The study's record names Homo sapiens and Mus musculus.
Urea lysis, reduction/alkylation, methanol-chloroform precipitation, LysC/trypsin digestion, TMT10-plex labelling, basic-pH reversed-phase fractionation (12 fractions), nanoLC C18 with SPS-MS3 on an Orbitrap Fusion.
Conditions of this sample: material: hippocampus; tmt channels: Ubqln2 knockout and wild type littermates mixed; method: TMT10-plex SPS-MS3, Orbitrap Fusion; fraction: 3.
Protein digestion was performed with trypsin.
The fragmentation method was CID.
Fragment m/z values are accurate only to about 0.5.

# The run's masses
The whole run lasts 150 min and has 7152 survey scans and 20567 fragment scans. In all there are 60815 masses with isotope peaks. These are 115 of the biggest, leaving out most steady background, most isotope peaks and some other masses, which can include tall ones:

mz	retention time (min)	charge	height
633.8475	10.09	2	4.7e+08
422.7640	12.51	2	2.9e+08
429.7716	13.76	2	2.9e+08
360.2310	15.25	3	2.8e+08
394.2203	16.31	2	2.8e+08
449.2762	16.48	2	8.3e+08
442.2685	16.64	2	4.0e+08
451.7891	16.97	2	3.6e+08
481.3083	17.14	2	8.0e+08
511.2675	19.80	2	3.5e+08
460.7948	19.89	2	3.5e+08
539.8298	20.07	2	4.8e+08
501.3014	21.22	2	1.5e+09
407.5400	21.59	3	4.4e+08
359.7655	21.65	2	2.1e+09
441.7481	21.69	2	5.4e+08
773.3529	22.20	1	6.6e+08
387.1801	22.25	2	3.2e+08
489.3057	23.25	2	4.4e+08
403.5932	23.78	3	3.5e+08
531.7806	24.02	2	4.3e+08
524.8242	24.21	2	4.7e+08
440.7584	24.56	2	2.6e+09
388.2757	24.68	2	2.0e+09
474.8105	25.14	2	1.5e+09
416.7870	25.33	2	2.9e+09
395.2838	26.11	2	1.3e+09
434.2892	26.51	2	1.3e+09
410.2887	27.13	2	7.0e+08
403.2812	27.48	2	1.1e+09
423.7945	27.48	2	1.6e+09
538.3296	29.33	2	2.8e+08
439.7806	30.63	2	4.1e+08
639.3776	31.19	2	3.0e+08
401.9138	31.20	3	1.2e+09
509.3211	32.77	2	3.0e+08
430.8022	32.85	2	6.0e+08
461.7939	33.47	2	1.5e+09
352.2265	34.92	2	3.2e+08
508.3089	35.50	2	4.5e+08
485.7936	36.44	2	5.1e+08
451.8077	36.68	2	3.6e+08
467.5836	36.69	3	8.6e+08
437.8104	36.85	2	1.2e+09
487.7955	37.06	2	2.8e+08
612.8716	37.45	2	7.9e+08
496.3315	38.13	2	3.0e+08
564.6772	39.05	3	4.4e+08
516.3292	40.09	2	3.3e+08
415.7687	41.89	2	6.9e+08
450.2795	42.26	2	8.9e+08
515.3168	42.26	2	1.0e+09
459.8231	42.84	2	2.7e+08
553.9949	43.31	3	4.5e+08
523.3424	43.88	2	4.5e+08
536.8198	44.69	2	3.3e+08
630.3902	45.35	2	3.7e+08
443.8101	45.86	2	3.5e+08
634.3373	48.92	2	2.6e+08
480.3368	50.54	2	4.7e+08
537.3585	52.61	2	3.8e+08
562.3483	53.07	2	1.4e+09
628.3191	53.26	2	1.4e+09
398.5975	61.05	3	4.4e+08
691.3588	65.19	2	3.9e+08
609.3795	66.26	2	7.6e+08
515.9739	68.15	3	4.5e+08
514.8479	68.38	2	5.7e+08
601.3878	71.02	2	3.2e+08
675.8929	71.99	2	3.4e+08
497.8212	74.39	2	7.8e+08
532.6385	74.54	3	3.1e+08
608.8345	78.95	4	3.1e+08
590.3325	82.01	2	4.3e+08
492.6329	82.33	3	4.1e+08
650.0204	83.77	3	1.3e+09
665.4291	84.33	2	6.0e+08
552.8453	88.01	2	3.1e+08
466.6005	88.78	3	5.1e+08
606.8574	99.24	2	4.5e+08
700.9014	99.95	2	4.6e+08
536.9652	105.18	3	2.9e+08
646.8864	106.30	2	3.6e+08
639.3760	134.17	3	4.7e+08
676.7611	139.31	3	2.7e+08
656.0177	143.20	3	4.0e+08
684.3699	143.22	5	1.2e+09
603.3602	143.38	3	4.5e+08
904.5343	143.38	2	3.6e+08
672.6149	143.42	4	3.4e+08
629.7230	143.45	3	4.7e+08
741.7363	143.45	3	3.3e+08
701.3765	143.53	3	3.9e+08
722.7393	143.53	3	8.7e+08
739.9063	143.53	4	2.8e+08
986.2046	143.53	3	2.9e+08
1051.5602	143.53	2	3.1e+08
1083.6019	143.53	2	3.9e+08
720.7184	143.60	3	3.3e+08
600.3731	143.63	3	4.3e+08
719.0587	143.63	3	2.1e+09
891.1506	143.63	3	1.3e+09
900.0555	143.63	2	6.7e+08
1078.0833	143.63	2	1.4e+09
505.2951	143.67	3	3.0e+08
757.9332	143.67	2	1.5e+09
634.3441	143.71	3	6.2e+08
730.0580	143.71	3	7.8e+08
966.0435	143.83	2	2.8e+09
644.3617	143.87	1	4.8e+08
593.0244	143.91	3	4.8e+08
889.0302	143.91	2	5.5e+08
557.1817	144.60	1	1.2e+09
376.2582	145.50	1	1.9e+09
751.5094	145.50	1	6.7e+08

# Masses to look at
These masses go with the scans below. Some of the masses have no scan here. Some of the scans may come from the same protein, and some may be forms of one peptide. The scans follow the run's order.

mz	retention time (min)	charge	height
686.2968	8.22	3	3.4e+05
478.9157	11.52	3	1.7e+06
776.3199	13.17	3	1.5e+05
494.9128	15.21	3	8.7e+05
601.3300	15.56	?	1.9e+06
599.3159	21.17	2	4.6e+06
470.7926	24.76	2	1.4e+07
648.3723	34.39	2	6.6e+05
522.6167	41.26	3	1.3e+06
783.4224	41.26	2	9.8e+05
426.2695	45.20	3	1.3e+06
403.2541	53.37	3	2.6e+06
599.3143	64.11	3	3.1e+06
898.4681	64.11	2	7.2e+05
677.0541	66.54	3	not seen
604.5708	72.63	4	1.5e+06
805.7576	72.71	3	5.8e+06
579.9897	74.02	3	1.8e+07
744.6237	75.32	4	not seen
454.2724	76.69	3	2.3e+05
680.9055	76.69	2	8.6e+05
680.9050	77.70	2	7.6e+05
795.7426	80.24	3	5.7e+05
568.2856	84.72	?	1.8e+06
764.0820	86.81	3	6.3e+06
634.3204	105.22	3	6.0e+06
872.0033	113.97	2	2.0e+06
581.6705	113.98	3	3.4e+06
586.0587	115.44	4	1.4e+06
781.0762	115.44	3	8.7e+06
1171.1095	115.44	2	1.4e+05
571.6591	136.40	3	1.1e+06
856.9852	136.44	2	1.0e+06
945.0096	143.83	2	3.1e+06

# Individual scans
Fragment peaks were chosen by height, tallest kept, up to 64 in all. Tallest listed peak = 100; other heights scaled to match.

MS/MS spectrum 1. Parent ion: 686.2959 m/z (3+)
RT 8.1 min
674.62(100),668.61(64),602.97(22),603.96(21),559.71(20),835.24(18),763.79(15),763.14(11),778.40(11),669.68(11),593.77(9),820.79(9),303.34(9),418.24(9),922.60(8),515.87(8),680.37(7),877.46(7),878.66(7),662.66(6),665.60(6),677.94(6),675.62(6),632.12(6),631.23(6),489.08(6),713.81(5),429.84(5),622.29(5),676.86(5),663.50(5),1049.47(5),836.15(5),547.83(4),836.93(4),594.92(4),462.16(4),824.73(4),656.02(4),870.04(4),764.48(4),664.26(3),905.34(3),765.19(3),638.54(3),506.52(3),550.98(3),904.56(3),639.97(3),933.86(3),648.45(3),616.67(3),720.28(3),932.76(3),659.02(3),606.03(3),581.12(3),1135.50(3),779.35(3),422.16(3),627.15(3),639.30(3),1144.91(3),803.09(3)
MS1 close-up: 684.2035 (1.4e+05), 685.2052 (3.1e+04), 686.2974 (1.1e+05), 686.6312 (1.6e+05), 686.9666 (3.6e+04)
Fragment assignments: {"y2 +QR": 303.34, "y3 +D": 418.24, "y7": 778.40, "y8 +G": 835.24, "y9 +S": 922.60, "b5": 763.14, "b9": 1135.50, "b15(2+)": 820.79, "b10-18(2+)": 602.97, "b12-18(2+)": 674.62, "b9-18(2+) or b9-17(2+)": 559.71, "y7+i": 779.35, "y8+i": 836.15}
Candidate sequences:
- (+229.16)-SDDESPSTSSGSSDADQR: 90%
From: Ubiquitin-conjugating enzyme E2 E3 (Ube2e3, P52483)

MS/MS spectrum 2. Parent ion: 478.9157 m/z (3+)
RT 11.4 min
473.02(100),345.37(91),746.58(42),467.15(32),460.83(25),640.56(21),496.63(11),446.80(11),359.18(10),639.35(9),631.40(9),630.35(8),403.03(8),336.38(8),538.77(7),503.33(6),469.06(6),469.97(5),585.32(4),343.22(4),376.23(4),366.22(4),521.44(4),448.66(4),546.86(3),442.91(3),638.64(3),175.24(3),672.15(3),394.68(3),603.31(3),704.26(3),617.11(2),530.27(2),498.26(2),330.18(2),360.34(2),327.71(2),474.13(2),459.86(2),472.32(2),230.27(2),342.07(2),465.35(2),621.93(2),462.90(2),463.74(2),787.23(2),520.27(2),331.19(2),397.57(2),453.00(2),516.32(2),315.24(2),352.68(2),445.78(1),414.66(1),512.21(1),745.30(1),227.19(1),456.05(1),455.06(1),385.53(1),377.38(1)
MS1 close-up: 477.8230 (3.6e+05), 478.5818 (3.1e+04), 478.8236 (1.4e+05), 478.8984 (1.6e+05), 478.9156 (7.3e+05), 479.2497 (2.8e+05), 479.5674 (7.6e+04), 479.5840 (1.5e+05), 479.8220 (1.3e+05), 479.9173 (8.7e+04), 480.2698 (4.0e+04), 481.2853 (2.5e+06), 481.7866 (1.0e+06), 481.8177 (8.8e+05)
Fragment assignments: {"y1 +R": 175.24, "y3 +PS": 359.18, "y6(2+) +SSR": 345.37, "y7(2+) +D": 403.03, "y8(2+) +Q": 467.15, "y9(2+) +C(+57.02)": 546.86, "b1 +(+229.16)-L": 343.22, "b2 +C(+57.02)": 503.33, "b3 +Q": 631.40, "b4 +D": 746.58, "b6(2+) +SS": 460.83, "a3": 603.31, "prec-18(3+)": 473.02, "y3+i": 360.34}
Candidate sequences:
- (+229.16)-LC(+57.02)QDSSRPSR: 99%
From: Serine/threonine-protein kinase DCLK2 (Dclk2, Q6PGN3)

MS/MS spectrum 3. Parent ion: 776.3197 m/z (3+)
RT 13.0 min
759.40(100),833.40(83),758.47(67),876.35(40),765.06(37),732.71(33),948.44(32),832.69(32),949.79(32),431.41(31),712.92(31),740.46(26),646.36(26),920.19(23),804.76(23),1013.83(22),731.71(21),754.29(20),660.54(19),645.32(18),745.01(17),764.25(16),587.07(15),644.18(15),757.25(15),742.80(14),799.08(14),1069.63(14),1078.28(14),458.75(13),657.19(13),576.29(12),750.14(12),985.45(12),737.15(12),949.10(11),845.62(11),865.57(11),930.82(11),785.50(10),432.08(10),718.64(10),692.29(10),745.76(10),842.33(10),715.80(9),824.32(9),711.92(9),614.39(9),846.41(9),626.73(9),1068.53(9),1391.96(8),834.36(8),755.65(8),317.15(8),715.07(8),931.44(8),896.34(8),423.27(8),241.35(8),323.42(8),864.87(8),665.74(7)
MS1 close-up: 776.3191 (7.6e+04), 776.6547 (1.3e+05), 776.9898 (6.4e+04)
Fragment assignments: {"y3 +QQR": 431.41, "y6 +GGV": 644.18, "y9 +GGS": 845.62, "y9(2+)": 423.27, "y10(2+) +A": 458.75, "y14(2+)": 660.54, "y18(2+)": 804.76, "y19(2+) +G": 832.69, "y20(2+) +S": 876.35, "y21(2+) +S": 920.19, "y22(2+) +G": 948.44, "b3 +(+42.01)-MEE": 432.08, "b5 +GS": 576.29, "b18(2+)": 799.08, "b19(2+) +S": 842.33, "b8-18": 759.40, "a7": 692.29, "y16(2+) or b16-18(2+)": 732.71}
Candidate sequences:
- (+42.01)-MEEGSSGGSGSSDSNAGGSGGVQQR: 99%
From: DEP domain-containing mTOR-interacting protein (Deptor, Q570Y9)

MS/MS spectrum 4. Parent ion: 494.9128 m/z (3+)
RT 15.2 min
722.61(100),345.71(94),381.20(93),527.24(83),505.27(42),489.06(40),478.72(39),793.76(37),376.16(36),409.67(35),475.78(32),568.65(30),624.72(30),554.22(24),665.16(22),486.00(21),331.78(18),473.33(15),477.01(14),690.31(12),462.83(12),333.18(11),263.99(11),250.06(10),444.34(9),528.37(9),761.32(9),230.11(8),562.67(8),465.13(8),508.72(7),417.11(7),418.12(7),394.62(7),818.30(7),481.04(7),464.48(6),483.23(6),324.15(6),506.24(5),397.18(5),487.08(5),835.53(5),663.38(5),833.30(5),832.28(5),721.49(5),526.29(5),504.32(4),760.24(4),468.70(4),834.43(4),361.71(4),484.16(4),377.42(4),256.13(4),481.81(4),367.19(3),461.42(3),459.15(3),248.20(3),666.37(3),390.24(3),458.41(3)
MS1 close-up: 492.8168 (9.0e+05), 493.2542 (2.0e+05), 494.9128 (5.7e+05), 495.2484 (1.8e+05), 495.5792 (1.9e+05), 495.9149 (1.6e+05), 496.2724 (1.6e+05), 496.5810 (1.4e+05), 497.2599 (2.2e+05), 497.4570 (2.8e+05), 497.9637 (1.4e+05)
Fragment assignments: {"y1 +K(+229.16)": 376.16, "y2 +E": 505.27, "y3 +C(+57.02)": 665.16, "y3(2+)": 333.18, "y4(2+) +G": 361.71, "y5(2+) +A": 397.18, "y6(2+) +Y": 478.72, "b1 +(+229.16)-C(+57.02)": 390.24, "b2 +H": 527.24, "b2(2+)": 263.99, "b3 +Y": 690.31, "b3(2+)": 345.71, "b4 +A": 761.32, "b4(2+)": 381.20, "b5 +G": 818.30, "b5(2+)": 409.67, "b7(2+) +C(+57.02)E": 554.22, "prec-18(3+)": 489.06, "y2+i": 506.24, "b2+i": 528.37}
Candidate sequences:
- (+229.16)-C(+57.02)HYAGC(+57.02)EK(+229.16): 99%
From: Krueppel-like factor 13 (Klf13, Q9JJZ6)

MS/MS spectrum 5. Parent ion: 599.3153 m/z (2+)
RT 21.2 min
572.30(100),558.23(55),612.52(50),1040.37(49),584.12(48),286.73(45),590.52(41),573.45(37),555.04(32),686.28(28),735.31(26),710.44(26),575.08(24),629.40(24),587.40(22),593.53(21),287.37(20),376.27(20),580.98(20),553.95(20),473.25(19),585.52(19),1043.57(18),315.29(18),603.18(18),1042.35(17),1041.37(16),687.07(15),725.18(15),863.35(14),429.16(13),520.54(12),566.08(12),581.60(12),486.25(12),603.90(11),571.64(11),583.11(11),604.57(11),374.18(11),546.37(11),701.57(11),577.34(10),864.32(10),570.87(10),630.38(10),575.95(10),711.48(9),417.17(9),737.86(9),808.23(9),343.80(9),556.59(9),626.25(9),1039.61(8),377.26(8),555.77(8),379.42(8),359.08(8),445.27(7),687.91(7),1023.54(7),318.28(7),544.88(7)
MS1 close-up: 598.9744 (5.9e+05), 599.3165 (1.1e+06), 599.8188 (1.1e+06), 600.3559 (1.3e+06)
Fragment assignments: {"y4": 626.25, "y5 +V": 725.18, "b2 +(+229.16)-GS": 374.18, "b3 +V": 473.25, "b4 +V": 572.30, "b5 +Y": 735.31, "b6 +Q": 863.35, "b7 +C(+57.02)": 1023.54, "y2-17": 318.28, "prec-18(2+)": 590.52, "b4+i": 573.45}
Candidate sequences:
- (+229.16)-GSVVYQC(+57.02)R: 99%
From: CUB and Sushi multiple domains 2 (Csmd2, V9GX34)

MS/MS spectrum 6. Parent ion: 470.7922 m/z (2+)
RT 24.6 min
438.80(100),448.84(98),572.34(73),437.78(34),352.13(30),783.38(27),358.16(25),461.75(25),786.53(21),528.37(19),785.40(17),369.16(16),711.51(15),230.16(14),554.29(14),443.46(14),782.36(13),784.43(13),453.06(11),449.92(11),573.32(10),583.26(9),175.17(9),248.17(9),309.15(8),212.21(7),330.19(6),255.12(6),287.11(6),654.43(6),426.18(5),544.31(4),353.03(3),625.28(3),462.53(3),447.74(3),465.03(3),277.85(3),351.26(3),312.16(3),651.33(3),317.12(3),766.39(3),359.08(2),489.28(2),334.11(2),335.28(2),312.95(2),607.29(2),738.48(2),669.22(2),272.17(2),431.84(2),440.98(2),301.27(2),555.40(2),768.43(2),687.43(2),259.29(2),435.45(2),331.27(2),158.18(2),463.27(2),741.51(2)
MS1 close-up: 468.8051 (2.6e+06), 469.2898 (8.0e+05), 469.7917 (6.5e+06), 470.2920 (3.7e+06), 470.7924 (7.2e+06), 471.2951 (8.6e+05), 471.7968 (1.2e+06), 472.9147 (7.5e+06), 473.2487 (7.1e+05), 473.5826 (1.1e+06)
Fragment assignments: {"y1 +R": 175.17, "y2 +P": 272.17, "y3 +P": 369.16, "y5 +IT": 583.26, "y6 +A": 654.43, "b1 +(+229.16)-G": 287.11, "b2 +A": 358.16, "b4 +IT": 572.34, "b5 +P": 669.22, "b6 +P": 766.39, "y2-17": 255.12, "y3-18": 351.26, "y3-17": 352.13, "b4-18": 554.29, "b5-18": 651.33, "a2": 330.19, "a4": 544.31, "prec-18(2+)": 461.75, "y3-17+i": 353.03, "b2+i": 359.08, "b4-18+i": 555.40, "b4+i": 573.32}
Candidate sequences:
- (+229.16)-GAITPPR: 95%
From: Diacylglycerol kinase beta (Dgkb, Q6NS52)

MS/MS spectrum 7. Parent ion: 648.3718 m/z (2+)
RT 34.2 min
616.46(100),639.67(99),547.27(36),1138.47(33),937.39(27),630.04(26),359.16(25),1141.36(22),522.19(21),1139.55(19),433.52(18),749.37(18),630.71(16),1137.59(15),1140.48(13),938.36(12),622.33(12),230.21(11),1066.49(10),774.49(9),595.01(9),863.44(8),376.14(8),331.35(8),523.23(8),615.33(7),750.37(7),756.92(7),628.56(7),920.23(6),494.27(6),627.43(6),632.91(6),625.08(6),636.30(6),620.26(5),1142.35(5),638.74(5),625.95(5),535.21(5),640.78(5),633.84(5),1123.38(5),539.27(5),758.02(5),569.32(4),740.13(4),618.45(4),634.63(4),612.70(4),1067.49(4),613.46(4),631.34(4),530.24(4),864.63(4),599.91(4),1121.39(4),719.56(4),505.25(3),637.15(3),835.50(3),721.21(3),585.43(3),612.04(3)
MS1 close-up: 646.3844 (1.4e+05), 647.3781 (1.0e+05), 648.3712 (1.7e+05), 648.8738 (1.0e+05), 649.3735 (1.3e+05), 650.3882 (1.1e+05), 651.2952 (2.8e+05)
Fragment assignments: {"y1 +K(+229.16)": 376.14, "y3 +NG": 547.27, "y5 +QV": 774.49, "y6 +Y": 937.39, "b1 +(+229.16)-E": 359.16, "b2 +Y": 522.19, "b4 +QV": 749.37, "b5 +N": 863.44, "y3-17": 530.24, "a2": 494.27, "a3": 622.33, "prec-18(2+)": 639.67, "b2+i": 523.23, "b4+i": 750.37, "b5+i": 864.63, "y6+i": 938.36}
Candidate sequences:
- (+229.16)-EYQVNGK(+229.16): 90%
From: Neuronal-specific septin-3 (Septin3, Q9Z1S5) (or a close relative)

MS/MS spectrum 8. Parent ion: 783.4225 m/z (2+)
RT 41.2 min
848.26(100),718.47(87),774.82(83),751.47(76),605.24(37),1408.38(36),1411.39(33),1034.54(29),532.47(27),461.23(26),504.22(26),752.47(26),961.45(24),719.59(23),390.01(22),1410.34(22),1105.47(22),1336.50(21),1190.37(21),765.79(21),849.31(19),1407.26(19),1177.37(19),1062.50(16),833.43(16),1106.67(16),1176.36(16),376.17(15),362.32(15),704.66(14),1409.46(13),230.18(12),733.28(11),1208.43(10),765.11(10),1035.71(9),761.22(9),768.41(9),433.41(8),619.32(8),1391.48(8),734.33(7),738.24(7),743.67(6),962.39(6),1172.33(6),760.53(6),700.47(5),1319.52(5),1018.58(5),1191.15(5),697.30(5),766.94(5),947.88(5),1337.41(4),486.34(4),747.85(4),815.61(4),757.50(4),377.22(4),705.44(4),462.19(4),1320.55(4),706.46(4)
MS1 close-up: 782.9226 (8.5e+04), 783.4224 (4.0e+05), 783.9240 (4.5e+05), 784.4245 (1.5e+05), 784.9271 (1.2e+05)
Fragment assignments: {"y1 +K(+229.16)": 376.17, "y3 +TQ": 605.24, "y4 +L": 718.47, "y5 +D": 833.43, "y7 +SN": 1034.54, "y8 +A": 1105.47, "y9 +A": 1176.36, "b1 +(+229.16)-C(+57.02)": 390.01, "b2 +A": 461.23, "b4 +AS": 619.32, "b5 +N": 733.28, "b6 +D": 848.26, "b7 +L": 961.45, "b8 +T": 1062.50, "b9 +Q": 1190.37, "y2-18": 486.34, "y4-18": 700.47, "y5-18": 815.61, "b9-18": 1172.33, "a1": 362.32, "y2 or a3": 504.22, "prec-18(2+)": 774.82, "y1+i": 377.22, "b2+i": 462.19, "y4+i": 719.59, "b6+i": 849.31, "b7+i": 962.39, "y7+i": 1035.71, "y8+i": 1106.67}
Candidate sequences:
- (+229.16)-C(+57.02)AASNDLTQK(+229.16): 99%
From: Kinase suppressor of Ras 2 (Ksr2, Q3UVC0)

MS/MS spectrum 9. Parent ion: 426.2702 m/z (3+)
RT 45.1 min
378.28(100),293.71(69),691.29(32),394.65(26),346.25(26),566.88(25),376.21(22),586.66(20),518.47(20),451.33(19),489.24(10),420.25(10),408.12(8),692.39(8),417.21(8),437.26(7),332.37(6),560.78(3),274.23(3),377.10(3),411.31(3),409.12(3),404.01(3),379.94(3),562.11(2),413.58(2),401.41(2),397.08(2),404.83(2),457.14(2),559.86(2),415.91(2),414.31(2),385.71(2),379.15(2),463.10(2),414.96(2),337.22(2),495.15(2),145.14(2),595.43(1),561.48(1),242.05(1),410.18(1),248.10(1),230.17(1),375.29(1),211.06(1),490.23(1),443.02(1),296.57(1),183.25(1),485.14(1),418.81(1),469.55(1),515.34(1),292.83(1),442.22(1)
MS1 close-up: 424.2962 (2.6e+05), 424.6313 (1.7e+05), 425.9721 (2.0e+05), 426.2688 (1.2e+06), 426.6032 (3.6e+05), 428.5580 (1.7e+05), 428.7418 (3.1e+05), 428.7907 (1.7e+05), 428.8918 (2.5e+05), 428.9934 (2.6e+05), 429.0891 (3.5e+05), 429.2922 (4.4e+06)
Fragment assignments: {"y1 +K(+229.16)": 376.21, "y2 +L": 489.24, "y3(2+) +P": 293.71, "y7(2+)": 518.47, "y8(2+) +P": 566.88, "y8(3+)": 378.28, "b7": 691.29, "b7(2+)": 346.25, "b8(2+) +P": 394.65, "b9(2+) +L": 451.33, "prec-18(3+)": 420.25, "y1+i": 377.10, "y2+i": 490.23, "b7+i": 692.39}
Candidate sequences:
- SGPPRPVPLK(+229.16): 99%
From: NADP-dependent malic enzyme, mitochondrial (Me3, Q8BMF3)

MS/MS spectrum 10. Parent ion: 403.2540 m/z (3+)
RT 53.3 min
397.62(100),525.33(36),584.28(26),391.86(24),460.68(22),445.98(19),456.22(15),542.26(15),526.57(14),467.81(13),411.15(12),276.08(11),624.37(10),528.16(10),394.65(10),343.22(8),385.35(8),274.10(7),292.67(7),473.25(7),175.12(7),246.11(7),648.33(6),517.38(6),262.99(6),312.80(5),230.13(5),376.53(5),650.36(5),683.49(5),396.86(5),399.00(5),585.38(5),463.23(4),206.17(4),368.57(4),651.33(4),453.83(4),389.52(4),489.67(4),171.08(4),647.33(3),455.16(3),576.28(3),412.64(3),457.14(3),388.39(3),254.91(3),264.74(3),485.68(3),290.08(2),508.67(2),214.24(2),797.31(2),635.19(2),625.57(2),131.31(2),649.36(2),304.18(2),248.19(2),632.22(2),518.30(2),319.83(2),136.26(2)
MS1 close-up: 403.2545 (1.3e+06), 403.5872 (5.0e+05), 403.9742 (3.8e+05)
Fragment assignments: {"y1 +R": 175.12, "y2 +V": 274.10, "y3 +H": 411.15, "y4 +N": 525.33, "y5 +V": 624.37, "y5(2+)": 312.80, "b1 +(+229.16)-L": 343.22, "b2 +L": 456.22, "b3 +Q": 584.28, "b4 +V": 683.49, "b5 +N": 797.31, "b6(2+) +H": 467.81, "b7(2+) +V": 517.38, "prec-18(3+)": 397.62, "b2+i": 457.14, "b3+i": 585.38, "y5+i": 625.57}
Candidate sequences:
- (+229.16)-LLQVNHVR: 99%
From: Glutamate receptor interacting protein 2 (Grip2, G3XA20)

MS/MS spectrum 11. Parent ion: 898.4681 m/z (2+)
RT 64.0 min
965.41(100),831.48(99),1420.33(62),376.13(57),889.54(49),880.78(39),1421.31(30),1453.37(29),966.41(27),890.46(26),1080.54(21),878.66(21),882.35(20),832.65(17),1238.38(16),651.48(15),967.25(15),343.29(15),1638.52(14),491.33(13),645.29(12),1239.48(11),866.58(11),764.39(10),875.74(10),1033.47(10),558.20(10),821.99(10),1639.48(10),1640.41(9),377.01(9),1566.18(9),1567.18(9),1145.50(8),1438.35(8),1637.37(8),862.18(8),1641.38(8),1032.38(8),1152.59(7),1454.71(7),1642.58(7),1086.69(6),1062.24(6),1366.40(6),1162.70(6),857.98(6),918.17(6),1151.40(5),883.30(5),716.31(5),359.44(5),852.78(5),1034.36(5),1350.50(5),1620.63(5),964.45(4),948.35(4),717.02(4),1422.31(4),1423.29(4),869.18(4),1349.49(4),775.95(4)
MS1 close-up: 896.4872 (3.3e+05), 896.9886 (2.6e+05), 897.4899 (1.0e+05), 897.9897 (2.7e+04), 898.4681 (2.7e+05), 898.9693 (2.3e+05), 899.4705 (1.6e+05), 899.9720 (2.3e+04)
Fragment assignments: {"y1 +K(+229.16)": 376.13, "y2 +D": 491.33, "y3 +C(+57.02)": 651.48, "y4 +L": 764.39, "y5 +N": 878.66, "y6 +S": 965.41, "y7 +D": 1080.54, "y8 +A": 1151.40, "y9 +S": 1238.38, "b1 +(+229.16)-L": 343.29, "b3 +SQ": 558.20, "b4 +S": 645.29, "b5 +A": 716.31, "b6 +D": 831.48, "b8 +SN": 1032.38, "b9 +L": 1145.50, "b11 +C(+57.02)D": 1420.33, "y6-17": 948.35, "y10-17": 1349.49, "prec-18(2+)": 889.54, "y1+i": 377.01, "b6+i": 832.65, "y6+i": 966.41, "y9+i": 1239.48, "b11+i": 1421.31}
Candidate sequences:
- (+229.16)-LSQSADSNLC(+57.02)DK(+229.16): 99%
From: Armadillo repeat-containing protein 8 (Armc8, Q9DBR3)

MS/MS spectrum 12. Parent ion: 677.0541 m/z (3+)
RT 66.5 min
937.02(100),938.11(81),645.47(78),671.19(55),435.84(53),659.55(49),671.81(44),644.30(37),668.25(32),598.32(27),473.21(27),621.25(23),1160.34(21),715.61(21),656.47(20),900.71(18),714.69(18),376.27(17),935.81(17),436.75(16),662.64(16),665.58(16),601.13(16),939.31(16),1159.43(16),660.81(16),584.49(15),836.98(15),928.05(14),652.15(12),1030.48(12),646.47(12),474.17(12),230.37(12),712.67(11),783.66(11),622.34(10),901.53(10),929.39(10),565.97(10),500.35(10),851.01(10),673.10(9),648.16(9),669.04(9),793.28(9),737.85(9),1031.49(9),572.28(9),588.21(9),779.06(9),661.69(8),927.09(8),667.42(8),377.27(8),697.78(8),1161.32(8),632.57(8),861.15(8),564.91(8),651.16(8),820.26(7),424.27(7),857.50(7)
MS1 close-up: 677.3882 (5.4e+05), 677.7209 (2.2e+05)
Fragment assignments: {"y1 +K(+229.16)": 376.27, "y2 +P": 473.21, "y3 +Q": 601.13, "y5(2+) +LR": 435.84, "y6(2+) +E": 500.35, "y7(2+) +E": 564.91, "y8(2+) +L": 621.25, "y9(2+) +T": 671.81, "y11(2+) +QN": 793.28, "b7": 1030.48, "b8 +E": 1159.43, "b10(2+) +LR": 714.69, "b11(2+) +Q": 779.06, "prec-18(3+)": 671.19, "b7+i": 1031.49}
Candidate sequences:
- (+229.16)-SQQNTLEELRQPK(+229.16): 99%
From: G protein-regulated inducer of neurite outgrowth 3 (Gprin3, Q8BWS5)

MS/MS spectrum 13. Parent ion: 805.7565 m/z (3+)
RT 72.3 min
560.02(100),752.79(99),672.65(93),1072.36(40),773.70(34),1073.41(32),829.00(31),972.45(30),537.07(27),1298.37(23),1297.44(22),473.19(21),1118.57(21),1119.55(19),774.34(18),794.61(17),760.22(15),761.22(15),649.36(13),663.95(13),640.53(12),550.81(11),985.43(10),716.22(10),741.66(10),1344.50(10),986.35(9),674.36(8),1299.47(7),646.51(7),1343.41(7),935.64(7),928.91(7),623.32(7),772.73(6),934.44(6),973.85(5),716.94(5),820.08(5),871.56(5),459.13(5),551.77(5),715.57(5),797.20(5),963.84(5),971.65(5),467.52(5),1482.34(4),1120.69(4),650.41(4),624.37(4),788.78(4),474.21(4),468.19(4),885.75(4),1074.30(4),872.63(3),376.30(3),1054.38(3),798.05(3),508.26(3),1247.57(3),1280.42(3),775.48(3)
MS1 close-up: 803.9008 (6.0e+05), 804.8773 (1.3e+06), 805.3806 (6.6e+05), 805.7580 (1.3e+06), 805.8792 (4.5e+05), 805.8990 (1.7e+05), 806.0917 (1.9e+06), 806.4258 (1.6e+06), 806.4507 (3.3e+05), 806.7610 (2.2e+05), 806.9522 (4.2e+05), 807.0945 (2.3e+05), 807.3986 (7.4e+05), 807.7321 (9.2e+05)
Fragment assignments: {"y1 +K(+229.16)": 376.30, "y2 +P": 473.19, "y3 +S": 560.02, "y4 +N": 674.36, "y6 +PY": 934.44, "y8 +PS": 1118.57, "y10 +PQ": 1343.41, "y10(2+)": 672.65, "y11(2+) +S": 716.22, "b5": 760.22, "b8 +PQS": 1072.36, "b10 +PQ": 1297.44, "b10(2+)": 649.36, "b12(2+) +PS": 741.66, "b14(2+) +PY": 871.56, "b16(2+) +NS": 972.45, "b8-18": 1054.38, "b7 or y16(2+)": 985.43, "y2+i": 474.21, "b8+i": 1073.41}
Candidate sequences:
- (+229.16)-DTLSNPQSPQPSPYNSPK(+229.16): 99%
From: E3 ubiquitin-protein ligase NEDD4-like (Nedd4l, Q8CFI0)

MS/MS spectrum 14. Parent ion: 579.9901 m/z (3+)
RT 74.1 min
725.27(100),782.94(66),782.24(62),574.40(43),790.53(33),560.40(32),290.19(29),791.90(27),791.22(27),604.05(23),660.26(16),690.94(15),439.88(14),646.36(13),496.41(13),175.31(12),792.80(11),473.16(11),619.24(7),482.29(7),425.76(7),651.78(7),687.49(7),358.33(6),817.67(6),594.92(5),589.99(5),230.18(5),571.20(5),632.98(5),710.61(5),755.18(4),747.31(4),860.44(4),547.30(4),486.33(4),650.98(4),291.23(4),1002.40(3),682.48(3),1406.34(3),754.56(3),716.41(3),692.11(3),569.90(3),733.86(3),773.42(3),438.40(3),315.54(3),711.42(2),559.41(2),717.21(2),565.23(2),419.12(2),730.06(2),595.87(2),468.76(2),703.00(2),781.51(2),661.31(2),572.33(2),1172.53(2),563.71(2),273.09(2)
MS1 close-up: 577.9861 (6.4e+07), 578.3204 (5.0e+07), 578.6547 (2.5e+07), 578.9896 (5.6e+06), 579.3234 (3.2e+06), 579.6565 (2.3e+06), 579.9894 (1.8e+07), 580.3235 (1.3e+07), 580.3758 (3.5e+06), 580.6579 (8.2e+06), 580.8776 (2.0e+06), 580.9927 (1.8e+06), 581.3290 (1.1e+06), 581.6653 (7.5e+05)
Fragment assignments: {"y5(2+)": 439.88, "y7(2+) +QI": 560.40, "b3 +(+229.16)-EM(+15.99)L": 619.24, "b5 +QI": 860.44, "y1-18": 358.33, "y6(2+) or b6(2+)": 496.41, "prec-18(3+)": 574.40}
Candidate sequences:
- (+229.16)-EM(+15.99)LQIMEEIK(+229.16): 35%
- something unlisted: 65%
From: Alanine--glyoxylate aminotransferase (Agxt, O35423), if the peptide is right

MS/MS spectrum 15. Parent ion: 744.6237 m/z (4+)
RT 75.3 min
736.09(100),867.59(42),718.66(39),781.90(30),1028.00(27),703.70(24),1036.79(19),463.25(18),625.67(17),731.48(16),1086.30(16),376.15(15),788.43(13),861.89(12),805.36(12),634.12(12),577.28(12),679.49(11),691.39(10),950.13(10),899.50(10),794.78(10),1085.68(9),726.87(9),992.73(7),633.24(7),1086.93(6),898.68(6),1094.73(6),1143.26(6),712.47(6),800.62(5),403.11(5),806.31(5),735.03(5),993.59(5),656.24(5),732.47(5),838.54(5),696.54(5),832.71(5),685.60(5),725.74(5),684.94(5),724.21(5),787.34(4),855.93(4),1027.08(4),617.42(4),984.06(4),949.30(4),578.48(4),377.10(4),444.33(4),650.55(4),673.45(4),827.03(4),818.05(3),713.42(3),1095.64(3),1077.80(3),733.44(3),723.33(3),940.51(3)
Fragment assignments: {"y1 +K(+229.16)": 376.15, "y2 +S": 463.25, "y3 +N": 577.28, "y4 +G": 634.12, "y5 +G": 691.39, "y6 +N": 805.36, "b2 +(+229.16)-TL": 444.33, "b5 +TEN": 788.43, "b9(2+)": 625.67, "b11(2+) +PD": 731.48, "b17(2+)": 1036.79, "b18(2+) +V": 1086.30, "y6-18": 787.34, "y1+i": 377.10, "y6+i": 806.31}
Candidate sequences:
- (+229.16)-TLTENYAARPDGDYTSSVNGGNSK(+229.16): 99%
From: Zinc finger C2HC domain-containing protein 1A (Zc2hc1a, Q8BJH1)

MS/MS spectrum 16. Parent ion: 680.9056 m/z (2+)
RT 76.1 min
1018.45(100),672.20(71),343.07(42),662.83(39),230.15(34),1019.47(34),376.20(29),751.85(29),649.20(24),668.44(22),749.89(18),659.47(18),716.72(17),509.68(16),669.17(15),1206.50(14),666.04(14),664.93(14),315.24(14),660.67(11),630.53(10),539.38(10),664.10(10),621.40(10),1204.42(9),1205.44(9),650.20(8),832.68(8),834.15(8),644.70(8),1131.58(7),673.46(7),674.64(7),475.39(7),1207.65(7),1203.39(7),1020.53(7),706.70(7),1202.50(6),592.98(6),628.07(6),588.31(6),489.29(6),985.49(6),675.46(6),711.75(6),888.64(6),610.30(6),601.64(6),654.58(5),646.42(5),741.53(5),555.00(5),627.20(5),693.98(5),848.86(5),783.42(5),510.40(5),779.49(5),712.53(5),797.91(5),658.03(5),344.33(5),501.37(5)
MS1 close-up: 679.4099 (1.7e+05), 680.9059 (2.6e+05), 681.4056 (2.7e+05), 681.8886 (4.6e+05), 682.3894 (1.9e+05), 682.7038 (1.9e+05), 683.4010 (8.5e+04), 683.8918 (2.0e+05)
Fragment assignments: {"y1 +K(+229.16)": 376.20, "y2 +L": 489.29, "y3 +C(+57.02)": 649.20, "y7": 1018.45, "y7(2+)": 509.68, "b1 +(+229.16)-L": 343.07, "b7": 985.49, "a1": 315.24, "prec-18(2+)": 672.20, "y3+i": 650.20, "y7+i": 1019.47}
Candidate sequences:
- (+229.16)-LPSGQC(+57.02)LK(+229.16): 90%
From: Probable leucine--tRNA ligase, mitochondrial (Lars2, Q8VDC0)

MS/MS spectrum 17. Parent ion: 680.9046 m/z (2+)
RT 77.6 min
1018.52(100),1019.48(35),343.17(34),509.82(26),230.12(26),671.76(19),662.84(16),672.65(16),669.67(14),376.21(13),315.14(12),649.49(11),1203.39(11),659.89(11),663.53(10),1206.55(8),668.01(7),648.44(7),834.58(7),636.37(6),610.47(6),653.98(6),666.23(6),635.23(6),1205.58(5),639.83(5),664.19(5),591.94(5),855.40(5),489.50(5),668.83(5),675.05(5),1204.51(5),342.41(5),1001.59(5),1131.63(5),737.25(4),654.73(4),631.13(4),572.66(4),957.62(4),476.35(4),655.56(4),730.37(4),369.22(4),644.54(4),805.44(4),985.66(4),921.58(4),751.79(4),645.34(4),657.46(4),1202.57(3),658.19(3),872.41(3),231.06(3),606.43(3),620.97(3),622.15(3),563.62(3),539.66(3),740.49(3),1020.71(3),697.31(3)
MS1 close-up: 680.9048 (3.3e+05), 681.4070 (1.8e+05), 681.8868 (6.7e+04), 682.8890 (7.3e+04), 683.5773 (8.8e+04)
Same precursor as scan 16, but 2 min later. Shared peaks include that scan's b1, b7, y1, y2, y3, y7 and y7(2+).
Fragment assignments: {"y1 +K(+229.16)": 376.21, "y2 +L": 489.50, "y3 +C(+57.02)": 649.49, "y5 +GQ": 834.58, "y6 +S": 921.58, "y7 +P": 1018.52, "y7(2+)": 509.82, "b1 +(+229.16)-L": 343.17, "b6": 872.41, "b7 +L": 985.66, "y7-17": 1001.59, "b6-17": 855.40, "a1": 315.14, "prec-18(2+)": 671.76, "y7+i": 1019.48}
Candidate sequences:
- (+229.16)-LPSGQC(+57.02)LK(+229.16): 98%
From: Probable leucine--tRNA ligase, mitochondrial (Lars2, Q8VDC0)

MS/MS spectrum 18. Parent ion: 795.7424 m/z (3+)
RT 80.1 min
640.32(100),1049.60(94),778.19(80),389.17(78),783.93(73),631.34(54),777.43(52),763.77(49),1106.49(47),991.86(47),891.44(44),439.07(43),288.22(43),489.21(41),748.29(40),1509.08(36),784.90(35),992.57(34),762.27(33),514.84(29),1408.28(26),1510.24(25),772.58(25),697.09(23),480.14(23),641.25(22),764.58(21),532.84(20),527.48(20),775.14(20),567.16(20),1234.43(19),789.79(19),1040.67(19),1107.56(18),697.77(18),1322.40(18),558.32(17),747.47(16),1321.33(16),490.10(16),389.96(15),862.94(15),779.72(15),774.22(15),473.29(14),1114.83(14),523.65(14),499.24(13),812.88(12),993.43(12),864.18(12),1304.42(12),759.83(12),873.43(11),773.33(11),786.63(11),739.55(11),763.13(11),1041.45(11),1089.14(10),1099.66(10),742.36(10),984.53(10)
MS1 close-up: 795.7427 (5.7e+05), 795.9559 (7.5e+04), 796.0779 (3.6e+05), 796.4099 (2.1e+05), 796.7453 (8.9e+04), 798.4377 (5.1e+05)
Fragment assignments: {"y2 +LR": 288.22, "y6": 762.27, "y7 +E": 891.44, "y8 +T": 992.57, "y9 +N": 1106.49, "y10 +Q": 1234.43, "b3 +(+229.16)-SPL": 527.48, "b5 +IH": 777.43, "b5(2+)": 389.17, "b6(2+) +V": 439.07, "b7(2+) +T": 489.21, "b8(2+) +S": 532.84, "b11(2+) +SQN": 697.77, "b12(2+) +T": 748.29, "b13(2+) +E": 812.88, "b14(2+) +T": 862.94, "b16(2+) +EE": 991.86, "b17(2+) +D": 1049.60, "b10-18(2+)": 631.34, "b17-18(2+)": 1040.67, "a3": 499.24, "b4 or b10(2+)": 640.32, "y15(2+) or y7-18": 873.43, "prec-18(3+)": 789.79, "y6+i": 763.13, "y8+i": 993.43, "y9+i": 1107.56}
Candidate sequences:
- (+229.16)-SPLIHVTSSQNTETEEDLR: 99%
From: G protein-regulated inducer of neurite outgrowth 3 (Gprin3, Q8BWS5)

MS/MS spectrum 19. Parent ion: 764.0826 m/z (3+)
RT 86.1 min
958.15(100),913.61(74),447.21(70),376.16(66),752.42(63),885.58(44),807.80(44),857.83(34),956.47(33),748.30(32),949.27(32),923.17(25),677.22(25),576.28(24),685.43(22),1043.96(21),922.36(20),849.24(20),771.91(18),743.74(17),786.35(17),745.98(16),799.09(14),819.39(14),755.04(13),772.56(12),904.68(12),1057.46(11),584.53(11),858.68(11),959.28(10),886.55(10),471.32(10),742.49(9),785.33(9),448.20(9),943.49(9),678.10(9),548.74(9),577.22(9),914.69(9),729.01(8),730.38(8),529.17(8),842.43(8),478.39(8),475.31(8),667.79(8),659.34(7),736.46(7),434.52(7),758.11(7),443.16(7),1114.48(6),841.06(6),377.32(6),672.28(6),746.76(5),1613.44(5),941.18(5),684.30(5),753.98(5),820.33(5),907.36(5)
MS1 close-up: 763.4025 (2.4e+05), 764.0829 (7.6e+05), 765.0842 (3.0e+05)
Fragment assignments: {"y1 +K(+229.16)": 376.16, "y2 +A": 447.21, "y3 +E": 576.28, "y4 +T": 677.22, "y5 +A": 748.30, "y6 +A": 819.39, "y11(2+)": 667.79, "b3 +(+229.16)-TGS": 475.31, "b5 +PL": 685.43, "b6 +T": 786.35, "b7 +V": 885.58, "b7(2+)": 443.16, "b8 +A": 956.47, "b9 +T": 1057.46, "b9(2+)": 529.17, "b10 +G": 1114.48, "b12(2+) +ND": 672.28, "b13(2+) +Q": 736.46, "b14(2+) +A": 771.91, "b15(2+) +A": 807.80, "b16(2+) +T": 857.83, "b17(2+) +E": 922.36, "b18(2+) +A": 958.15, "y5-18": 730.38, "b10-18(2+)": 548.74, "b17-18(2+)": 913.61, "prec-18(3+)": 758.11, "y1+i": 377.32, "y2+i": 448.20, "y3+i": 577.22, "y4+i": 678.10, "y6+i": 820.33, "b7+i": 886.55}
Candidate sequences:
- (+229.16)-TGSPLTVATGNDQAATEAK(+229.16): 99%
From: SH3-containing GRB2-like protein 3-interacting protein 1 (Sgip1, Q8VD37)

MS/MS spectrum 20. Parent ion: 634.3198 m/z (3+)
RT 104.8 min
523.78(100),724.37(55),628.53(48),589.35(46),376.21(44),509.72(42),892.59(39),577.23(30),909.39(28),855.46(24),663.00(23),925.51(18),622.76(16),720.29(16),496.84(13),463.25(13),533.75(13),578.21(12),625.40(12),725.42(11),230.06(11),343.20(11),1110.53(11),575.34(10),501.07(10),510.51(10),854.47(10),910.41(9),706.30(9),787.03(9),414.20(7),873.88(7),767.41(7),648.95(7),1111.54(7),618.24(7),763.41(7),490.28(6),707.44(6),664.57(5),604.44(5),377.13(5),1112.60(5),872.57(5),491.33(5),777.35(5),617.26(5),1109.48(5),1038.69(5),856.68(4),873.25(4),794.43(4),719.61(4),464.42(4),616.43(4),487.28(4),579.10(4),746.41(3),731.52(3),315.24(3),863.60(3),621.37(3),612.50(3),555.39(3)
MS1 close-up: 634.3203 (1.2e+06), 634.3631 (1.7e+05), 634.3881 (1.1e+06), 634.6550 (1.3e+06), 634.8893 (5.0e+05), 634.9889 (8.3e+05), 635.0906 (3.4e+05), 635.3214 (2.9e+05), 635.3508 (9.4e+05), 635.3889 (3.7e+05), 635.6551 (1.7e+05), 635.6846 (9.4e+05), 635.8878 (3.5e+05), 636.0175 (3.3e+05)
Fragment assignments: {"y1 +K(+229.16)": 376.21, "y2 +S": 463.25, "y3 +N": 577.23, "y4 +F": 724.37, "y5 +M": 855.46, "y6(2+) +H": 496.84, "y11(2+)": 787.03, "b3 +(+229.16)-VAS": 487.28, "b5 +FC(+57.02)": 794.43, "b6 +D": 909.39, "b7(2+) +H": 523.78, "b8(2+) +M": 589.35, "b9(2+) +F": 663.00, "b10(2+) +N": 720.29, "b11(2+) +S": 763.41, "y4-18": 706.30, "y8-18(2+)": 625.40, "prec-18(3+)": 628.53, "y1+i": 377.13, "y2+i": 464.42, "y3+i": 578.21, "y4+i": 725.42, "b6+i": 910.41}
Candidate sequences:
- (+229.16)-VASFC(+57.02)DHMFNSK(+229.16): 99%
From: Complement C1q subcomponent subunit C (C1qc, Q02105)

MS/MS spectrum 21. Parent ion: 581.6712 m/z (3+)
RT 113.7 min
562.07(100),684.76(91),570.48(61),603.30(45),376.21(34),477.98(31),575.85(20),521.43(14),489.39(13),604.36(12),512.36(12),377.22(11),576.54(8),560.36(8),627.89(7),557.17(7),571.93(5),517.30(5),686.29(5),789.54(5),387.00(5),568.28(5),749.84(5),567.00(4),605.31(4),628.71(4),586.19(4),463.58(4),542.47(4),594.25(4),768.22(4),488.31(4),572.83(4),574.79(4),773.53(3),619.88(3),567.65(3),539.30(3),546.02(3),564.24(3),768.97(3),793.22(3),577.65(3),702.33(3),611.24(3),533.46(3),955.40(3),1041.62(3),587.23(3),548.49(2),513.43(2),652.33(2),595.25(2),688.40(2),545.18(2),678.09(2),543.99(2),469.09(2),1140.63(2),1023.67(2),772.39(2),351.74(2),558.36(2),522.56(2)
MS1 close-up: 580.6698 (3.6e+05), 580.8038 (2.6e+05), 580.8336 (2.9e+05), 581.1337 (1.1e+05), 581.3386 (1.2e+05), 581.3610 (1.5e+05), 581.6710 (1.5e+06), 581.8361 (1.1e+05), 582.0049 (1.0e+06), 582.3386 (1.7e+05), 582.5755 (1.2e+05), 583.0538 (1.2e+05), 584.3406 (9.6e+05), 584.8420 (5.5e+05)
Fragment assignments: {"y1 +K(+229.16)": 376.21, "y2 +I": 489.39, "y3 +N": 603.30, "y4 +V": 702.33, "y5 +S": 789.54, "y6(2+) +W": 488.31, "b3 +(+229.16)-NVN": 557.17, "b5 +PN": 768.22, "b6(2+) +W": 477.98, "b7 +S": 1041.62, "b7(2+)": 521.43, "b8 +V": 1140.63, "b8(2+)": 570.48, "b10(2+) +NI": 684.76, "b3-18": 539.30, "b7-18(2+)": 512.36, "b8-18(2+)": 562.07, "prec-18(3+)": 575.85, "y1+i": 377.22, "b3+i": 558.36, "y3+i": 604.36}
Candidate sequences:
- (+229.16)-NVNPNWSVNIK(+229.16): 99%
From: Serine/threonine-protein kinase DCLK2 (Dclk2, Q6PGN3)

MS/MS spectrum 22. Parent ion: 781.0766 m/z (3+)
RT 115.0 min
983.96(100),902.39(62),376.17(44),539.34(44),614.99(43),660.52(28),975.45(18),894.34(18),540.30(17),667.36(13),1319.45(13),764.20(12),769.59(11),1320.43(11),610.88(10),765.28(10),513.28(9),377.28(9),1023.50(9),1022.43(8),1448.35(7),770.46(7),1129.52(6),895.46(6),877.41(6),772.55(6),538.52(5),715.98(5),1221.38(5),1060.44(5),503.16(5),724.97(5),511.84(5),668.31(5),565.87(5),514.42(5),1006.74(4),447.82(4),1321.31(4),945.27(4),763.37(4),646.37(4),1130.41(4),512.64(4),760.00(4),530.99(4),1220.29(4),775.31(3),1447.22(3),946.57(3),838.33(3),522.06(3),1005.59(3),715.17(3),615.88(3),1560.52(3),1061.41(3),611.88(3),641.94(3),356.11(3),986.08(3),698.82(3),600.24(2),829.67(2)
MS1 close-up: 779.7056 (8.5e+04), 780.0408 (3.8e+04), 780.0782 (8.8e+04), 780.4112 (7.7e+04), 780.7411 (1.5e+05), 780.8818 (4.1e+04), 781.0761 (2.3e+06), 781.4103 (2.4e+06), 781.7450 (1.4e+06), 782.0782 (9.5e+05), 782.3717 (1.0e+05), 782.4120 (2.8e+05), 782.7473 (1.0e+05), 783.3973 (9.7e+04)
Fragment assignments: {"y1 +K(+229.16)": 376.17, "y2 +Y": 539.34, "y3 +Q": 667.36, "y5 +LN": 894.34, "y5(2+)": 447.82, "y6 +Q": 1022.43, "y6(2+)": 511.84, "y9(2+) +DC(+57.02)V": 698.82, "b3 +(+229.16)-VAI": 513.28, "b4 +S": 600.24, "b7 +DTE": 945.27, "b8 +D": 1060.44, "b9 +C(+57.02)": 1220.29, "b9(2+)": 610.88, "b10 +V": 1319.45, "b10(2+)": 660.52, "b12 +QL": 1560.52, "b14(2+) +NQ": 902.39, "b15(2+) +Y": 983.96, "y4-17": 764.20, "y5-17": 877.41, "y1+i": 377.28, "y2+i": 540.30, "y3+i": 668.31, "y5+i": 895.46, "b8+i": 1061.41, "b10+i": 1320.43}
Candidate sequences:
- (+229.16)-VAISDTEDC(+57.02)VQLNQYK(+229.16): 99%
From: Calcium/calmodulin-dependent protein kinase kinase 1 (Camkk1, Q8VBY2)

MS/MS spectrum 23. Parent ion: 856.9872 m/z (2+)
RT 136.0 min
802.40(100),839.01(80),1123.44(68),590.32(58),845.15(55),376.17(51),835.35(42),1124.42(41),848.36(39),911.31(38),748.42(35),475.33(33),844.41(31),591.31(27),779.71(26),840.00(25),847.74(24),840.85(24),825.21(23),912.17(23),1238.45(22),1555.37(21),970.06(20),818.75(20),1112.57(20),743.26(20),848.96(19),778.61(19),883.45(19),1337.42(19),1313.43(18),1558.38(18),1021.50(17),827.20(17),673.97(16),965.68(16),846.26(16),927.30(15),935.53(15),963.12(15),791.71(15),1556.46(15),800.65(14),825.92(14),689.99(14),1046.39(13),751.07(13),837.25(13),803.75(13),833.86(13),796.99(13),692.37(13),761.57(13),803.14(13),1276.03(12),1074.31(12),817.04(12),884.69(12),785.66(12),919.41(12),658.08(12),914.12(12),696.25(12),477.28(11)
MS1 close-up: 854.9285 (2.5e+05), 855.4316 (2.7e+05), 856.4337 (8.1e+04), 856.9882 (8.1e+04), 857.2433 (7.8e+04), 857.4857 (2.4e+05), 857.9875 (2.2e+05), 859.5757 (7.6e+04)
Fragment assignments: {"y1 +K(+229.16)": 376.17, "y2 +T": 477.28, "y3 +L": 590.32, "y5 +PD": 802.40, "y7 +FY": 1112.57, "b5": 748.42, "b6 +Y": 911.31, "b8 +PD": 1123.44, "a6": 883.45, "prec-18(2+)": 848.36, "y3+i": 591.31, "b6+i": 912.17, "b8+i": 1124.42}
Candidate sequences:
- (+229.16)-GLSNFYPDLTK(+229.16): 99%
From: Syntaxin-binding protein 5-like (Stxbp5l, Q5DQR4)

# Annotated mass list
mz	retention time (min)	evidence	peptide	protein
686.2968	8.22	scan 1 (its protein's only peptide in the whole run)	(+229.16)-SDDESPSTSSGSSDADQR	Ube2e3 (rests on one peptide)
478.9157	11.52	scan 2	(+229.16)-LC(+57.02)QDSSRPSR	Dclk2
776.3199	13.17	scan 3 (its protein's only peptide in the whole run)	(+42.01)-MEEGSSGGSGSSDSNAGGSGGVQQR	Deptor (rests on one peptide)
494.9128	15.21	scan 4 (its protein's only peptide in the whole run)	(+229.16)-C(+57.02)HYAGC(+57.02)EK(+229.16)	Klf13 (rests on one peptide)
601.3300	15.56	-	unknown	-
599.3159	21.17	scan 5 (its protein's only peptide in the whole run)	(+229.16)-GSVVYQC(+57.02)R	Csmd2 (rests on one peptide)
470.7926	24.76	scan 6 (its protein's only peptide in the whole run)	(+229.16)-GAITPPR	Dgkb (rests on one peptide)
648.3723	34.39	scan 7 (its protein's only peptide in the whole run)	(+229.16)-EYQVNGK(+229.16)	Septin3 (or a close relative) (rests on one peptide)
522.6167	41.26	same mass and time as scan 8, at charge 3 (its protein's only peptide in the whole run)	(+229.16)-C(+57.02)AASNDLTQK(+229.16)	Ksr2 (rests on one peptide)
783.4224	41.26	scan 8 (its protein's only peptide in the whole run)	(+229.16)-C(+57.02)AASNDLTQK(+229.16)	Ksr2 (rests on one peptide)
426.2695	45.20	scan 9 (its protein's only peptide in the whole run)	SGPPRPVPLK(+229.16)	Me3 (rests on one peptide)
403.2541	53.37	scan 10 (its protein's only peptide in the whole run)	(+229.16)-LLQVNHVR	Grip2 (rests on one peptide)
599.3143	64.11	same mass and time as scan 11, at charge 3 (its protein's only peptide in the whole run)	(+229.16)-LSQSADSNLC(+57.02)DK(+229.16)	Armc8 (rests on one peptide)
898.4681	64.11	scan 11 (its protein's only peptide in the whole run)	(+229.16)-LSQSADSNLC(+57.02)DK(+229.16)	Armc8 (rests on one peptide)
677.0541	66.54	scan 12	(+229.16)-SQQNTLEELRQPK(+229.16)	Gprin3
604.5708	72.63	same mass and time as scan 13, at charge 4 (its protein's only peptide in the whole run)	(+229.16)-DTLSNPQSPQPSPYNSPK(+229.16)	Nedd4l (rests on one peptide)
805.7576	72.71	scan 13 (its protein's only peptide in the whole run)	(+229.16)-DTLSNPQSPQPSPYNSPK(+229.16)	Nedd4l (rests on one peptide)
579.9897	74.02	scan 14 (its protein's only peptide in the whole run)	(+229.16)-EM(+15.99)LQIMEEIK(+229.16) (only a guess)	Agxt, if the peptide is right (rests on one peptide)
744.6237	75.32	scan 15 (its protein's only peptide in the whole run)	(+229.16)-TLTENYAARPDGDYTSSVNGGNSK(+229.16)	Zc2hc1a (rests on one peptide)
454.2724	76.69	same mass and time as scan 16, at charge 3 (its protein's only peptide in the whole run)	(+229.16)-LPSGQC(+57.02)LK(+229.16)	Lars2 (rests on one peptide)
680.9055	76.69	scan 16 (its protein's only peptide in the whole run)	(+229.16)-LPSGQC(+57.02)LK(+229.16)	Lars2 (rests on one peptide)
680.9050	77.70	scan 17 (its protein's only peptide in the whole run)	(+229.16)-LPSGQC(+57.02)LK(+229.16)	Lars2 (rests on one peptide)
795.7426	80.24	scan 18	(+229.16)-SPLIHVTSSQNTETEEDLR	Gprin3
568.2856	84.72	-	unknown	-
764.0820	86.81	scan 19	(+229.16)-TGSPLTVATGNDQAATEAK(+229.16)	Sgip1
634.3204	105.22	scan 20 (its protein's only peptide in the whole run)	(+229.16)-VASFC(+57.02)DHMFNSK(+229.16)	C1qc (rests on one peptide)
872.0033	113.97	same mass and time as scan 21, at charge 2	(+229.16)-NVNPNWSVNIK(+229.16)	Dclk2
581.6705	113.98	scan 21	(+229.16)-NVNPNWSVNIK(+229.16)	Dclk2
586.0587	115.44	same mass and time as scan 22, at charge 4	(+229.16)-VAISDTEDC(+57.02)VQLNQYK(+229.16)	Camkk1
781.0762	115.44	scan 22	(+229.16)-VAISDTEDC(+57.02)VQLNQYK(+229.16)	Camkk1
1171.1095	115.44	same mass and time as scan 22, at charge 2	(+229.16)-VAISDTEDC(+57.02)VQLNQYK(+229.16)	Camkk1
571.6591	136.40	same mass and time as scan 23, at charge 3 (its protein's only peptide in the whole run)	(+229.16)-GLSNFYPDLTK(+229.16)	Stxbp5l (rests on one peptide)
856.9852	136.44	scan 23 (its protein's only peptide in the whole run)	(+229.16)-GLSNFYPDLTK(+229.16)	Stxbp5l (rests on one peptide)
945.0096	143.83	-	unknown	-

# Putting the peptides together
- Scans 2 and 21: 2 peptides of Serine/threonine-protein kinase DCLK2 (Dclk2, Q6PGN3). These scans cover residues 160-170 and 705-714 of its 756 residues.
- Scans 12 and 18: 2 peptides of G protein-regulated inducer of neurite outgrowth 3 (Gprin3, Q8BWS5). These scans cover residues 414-432 and 577-589 of its 763 residues.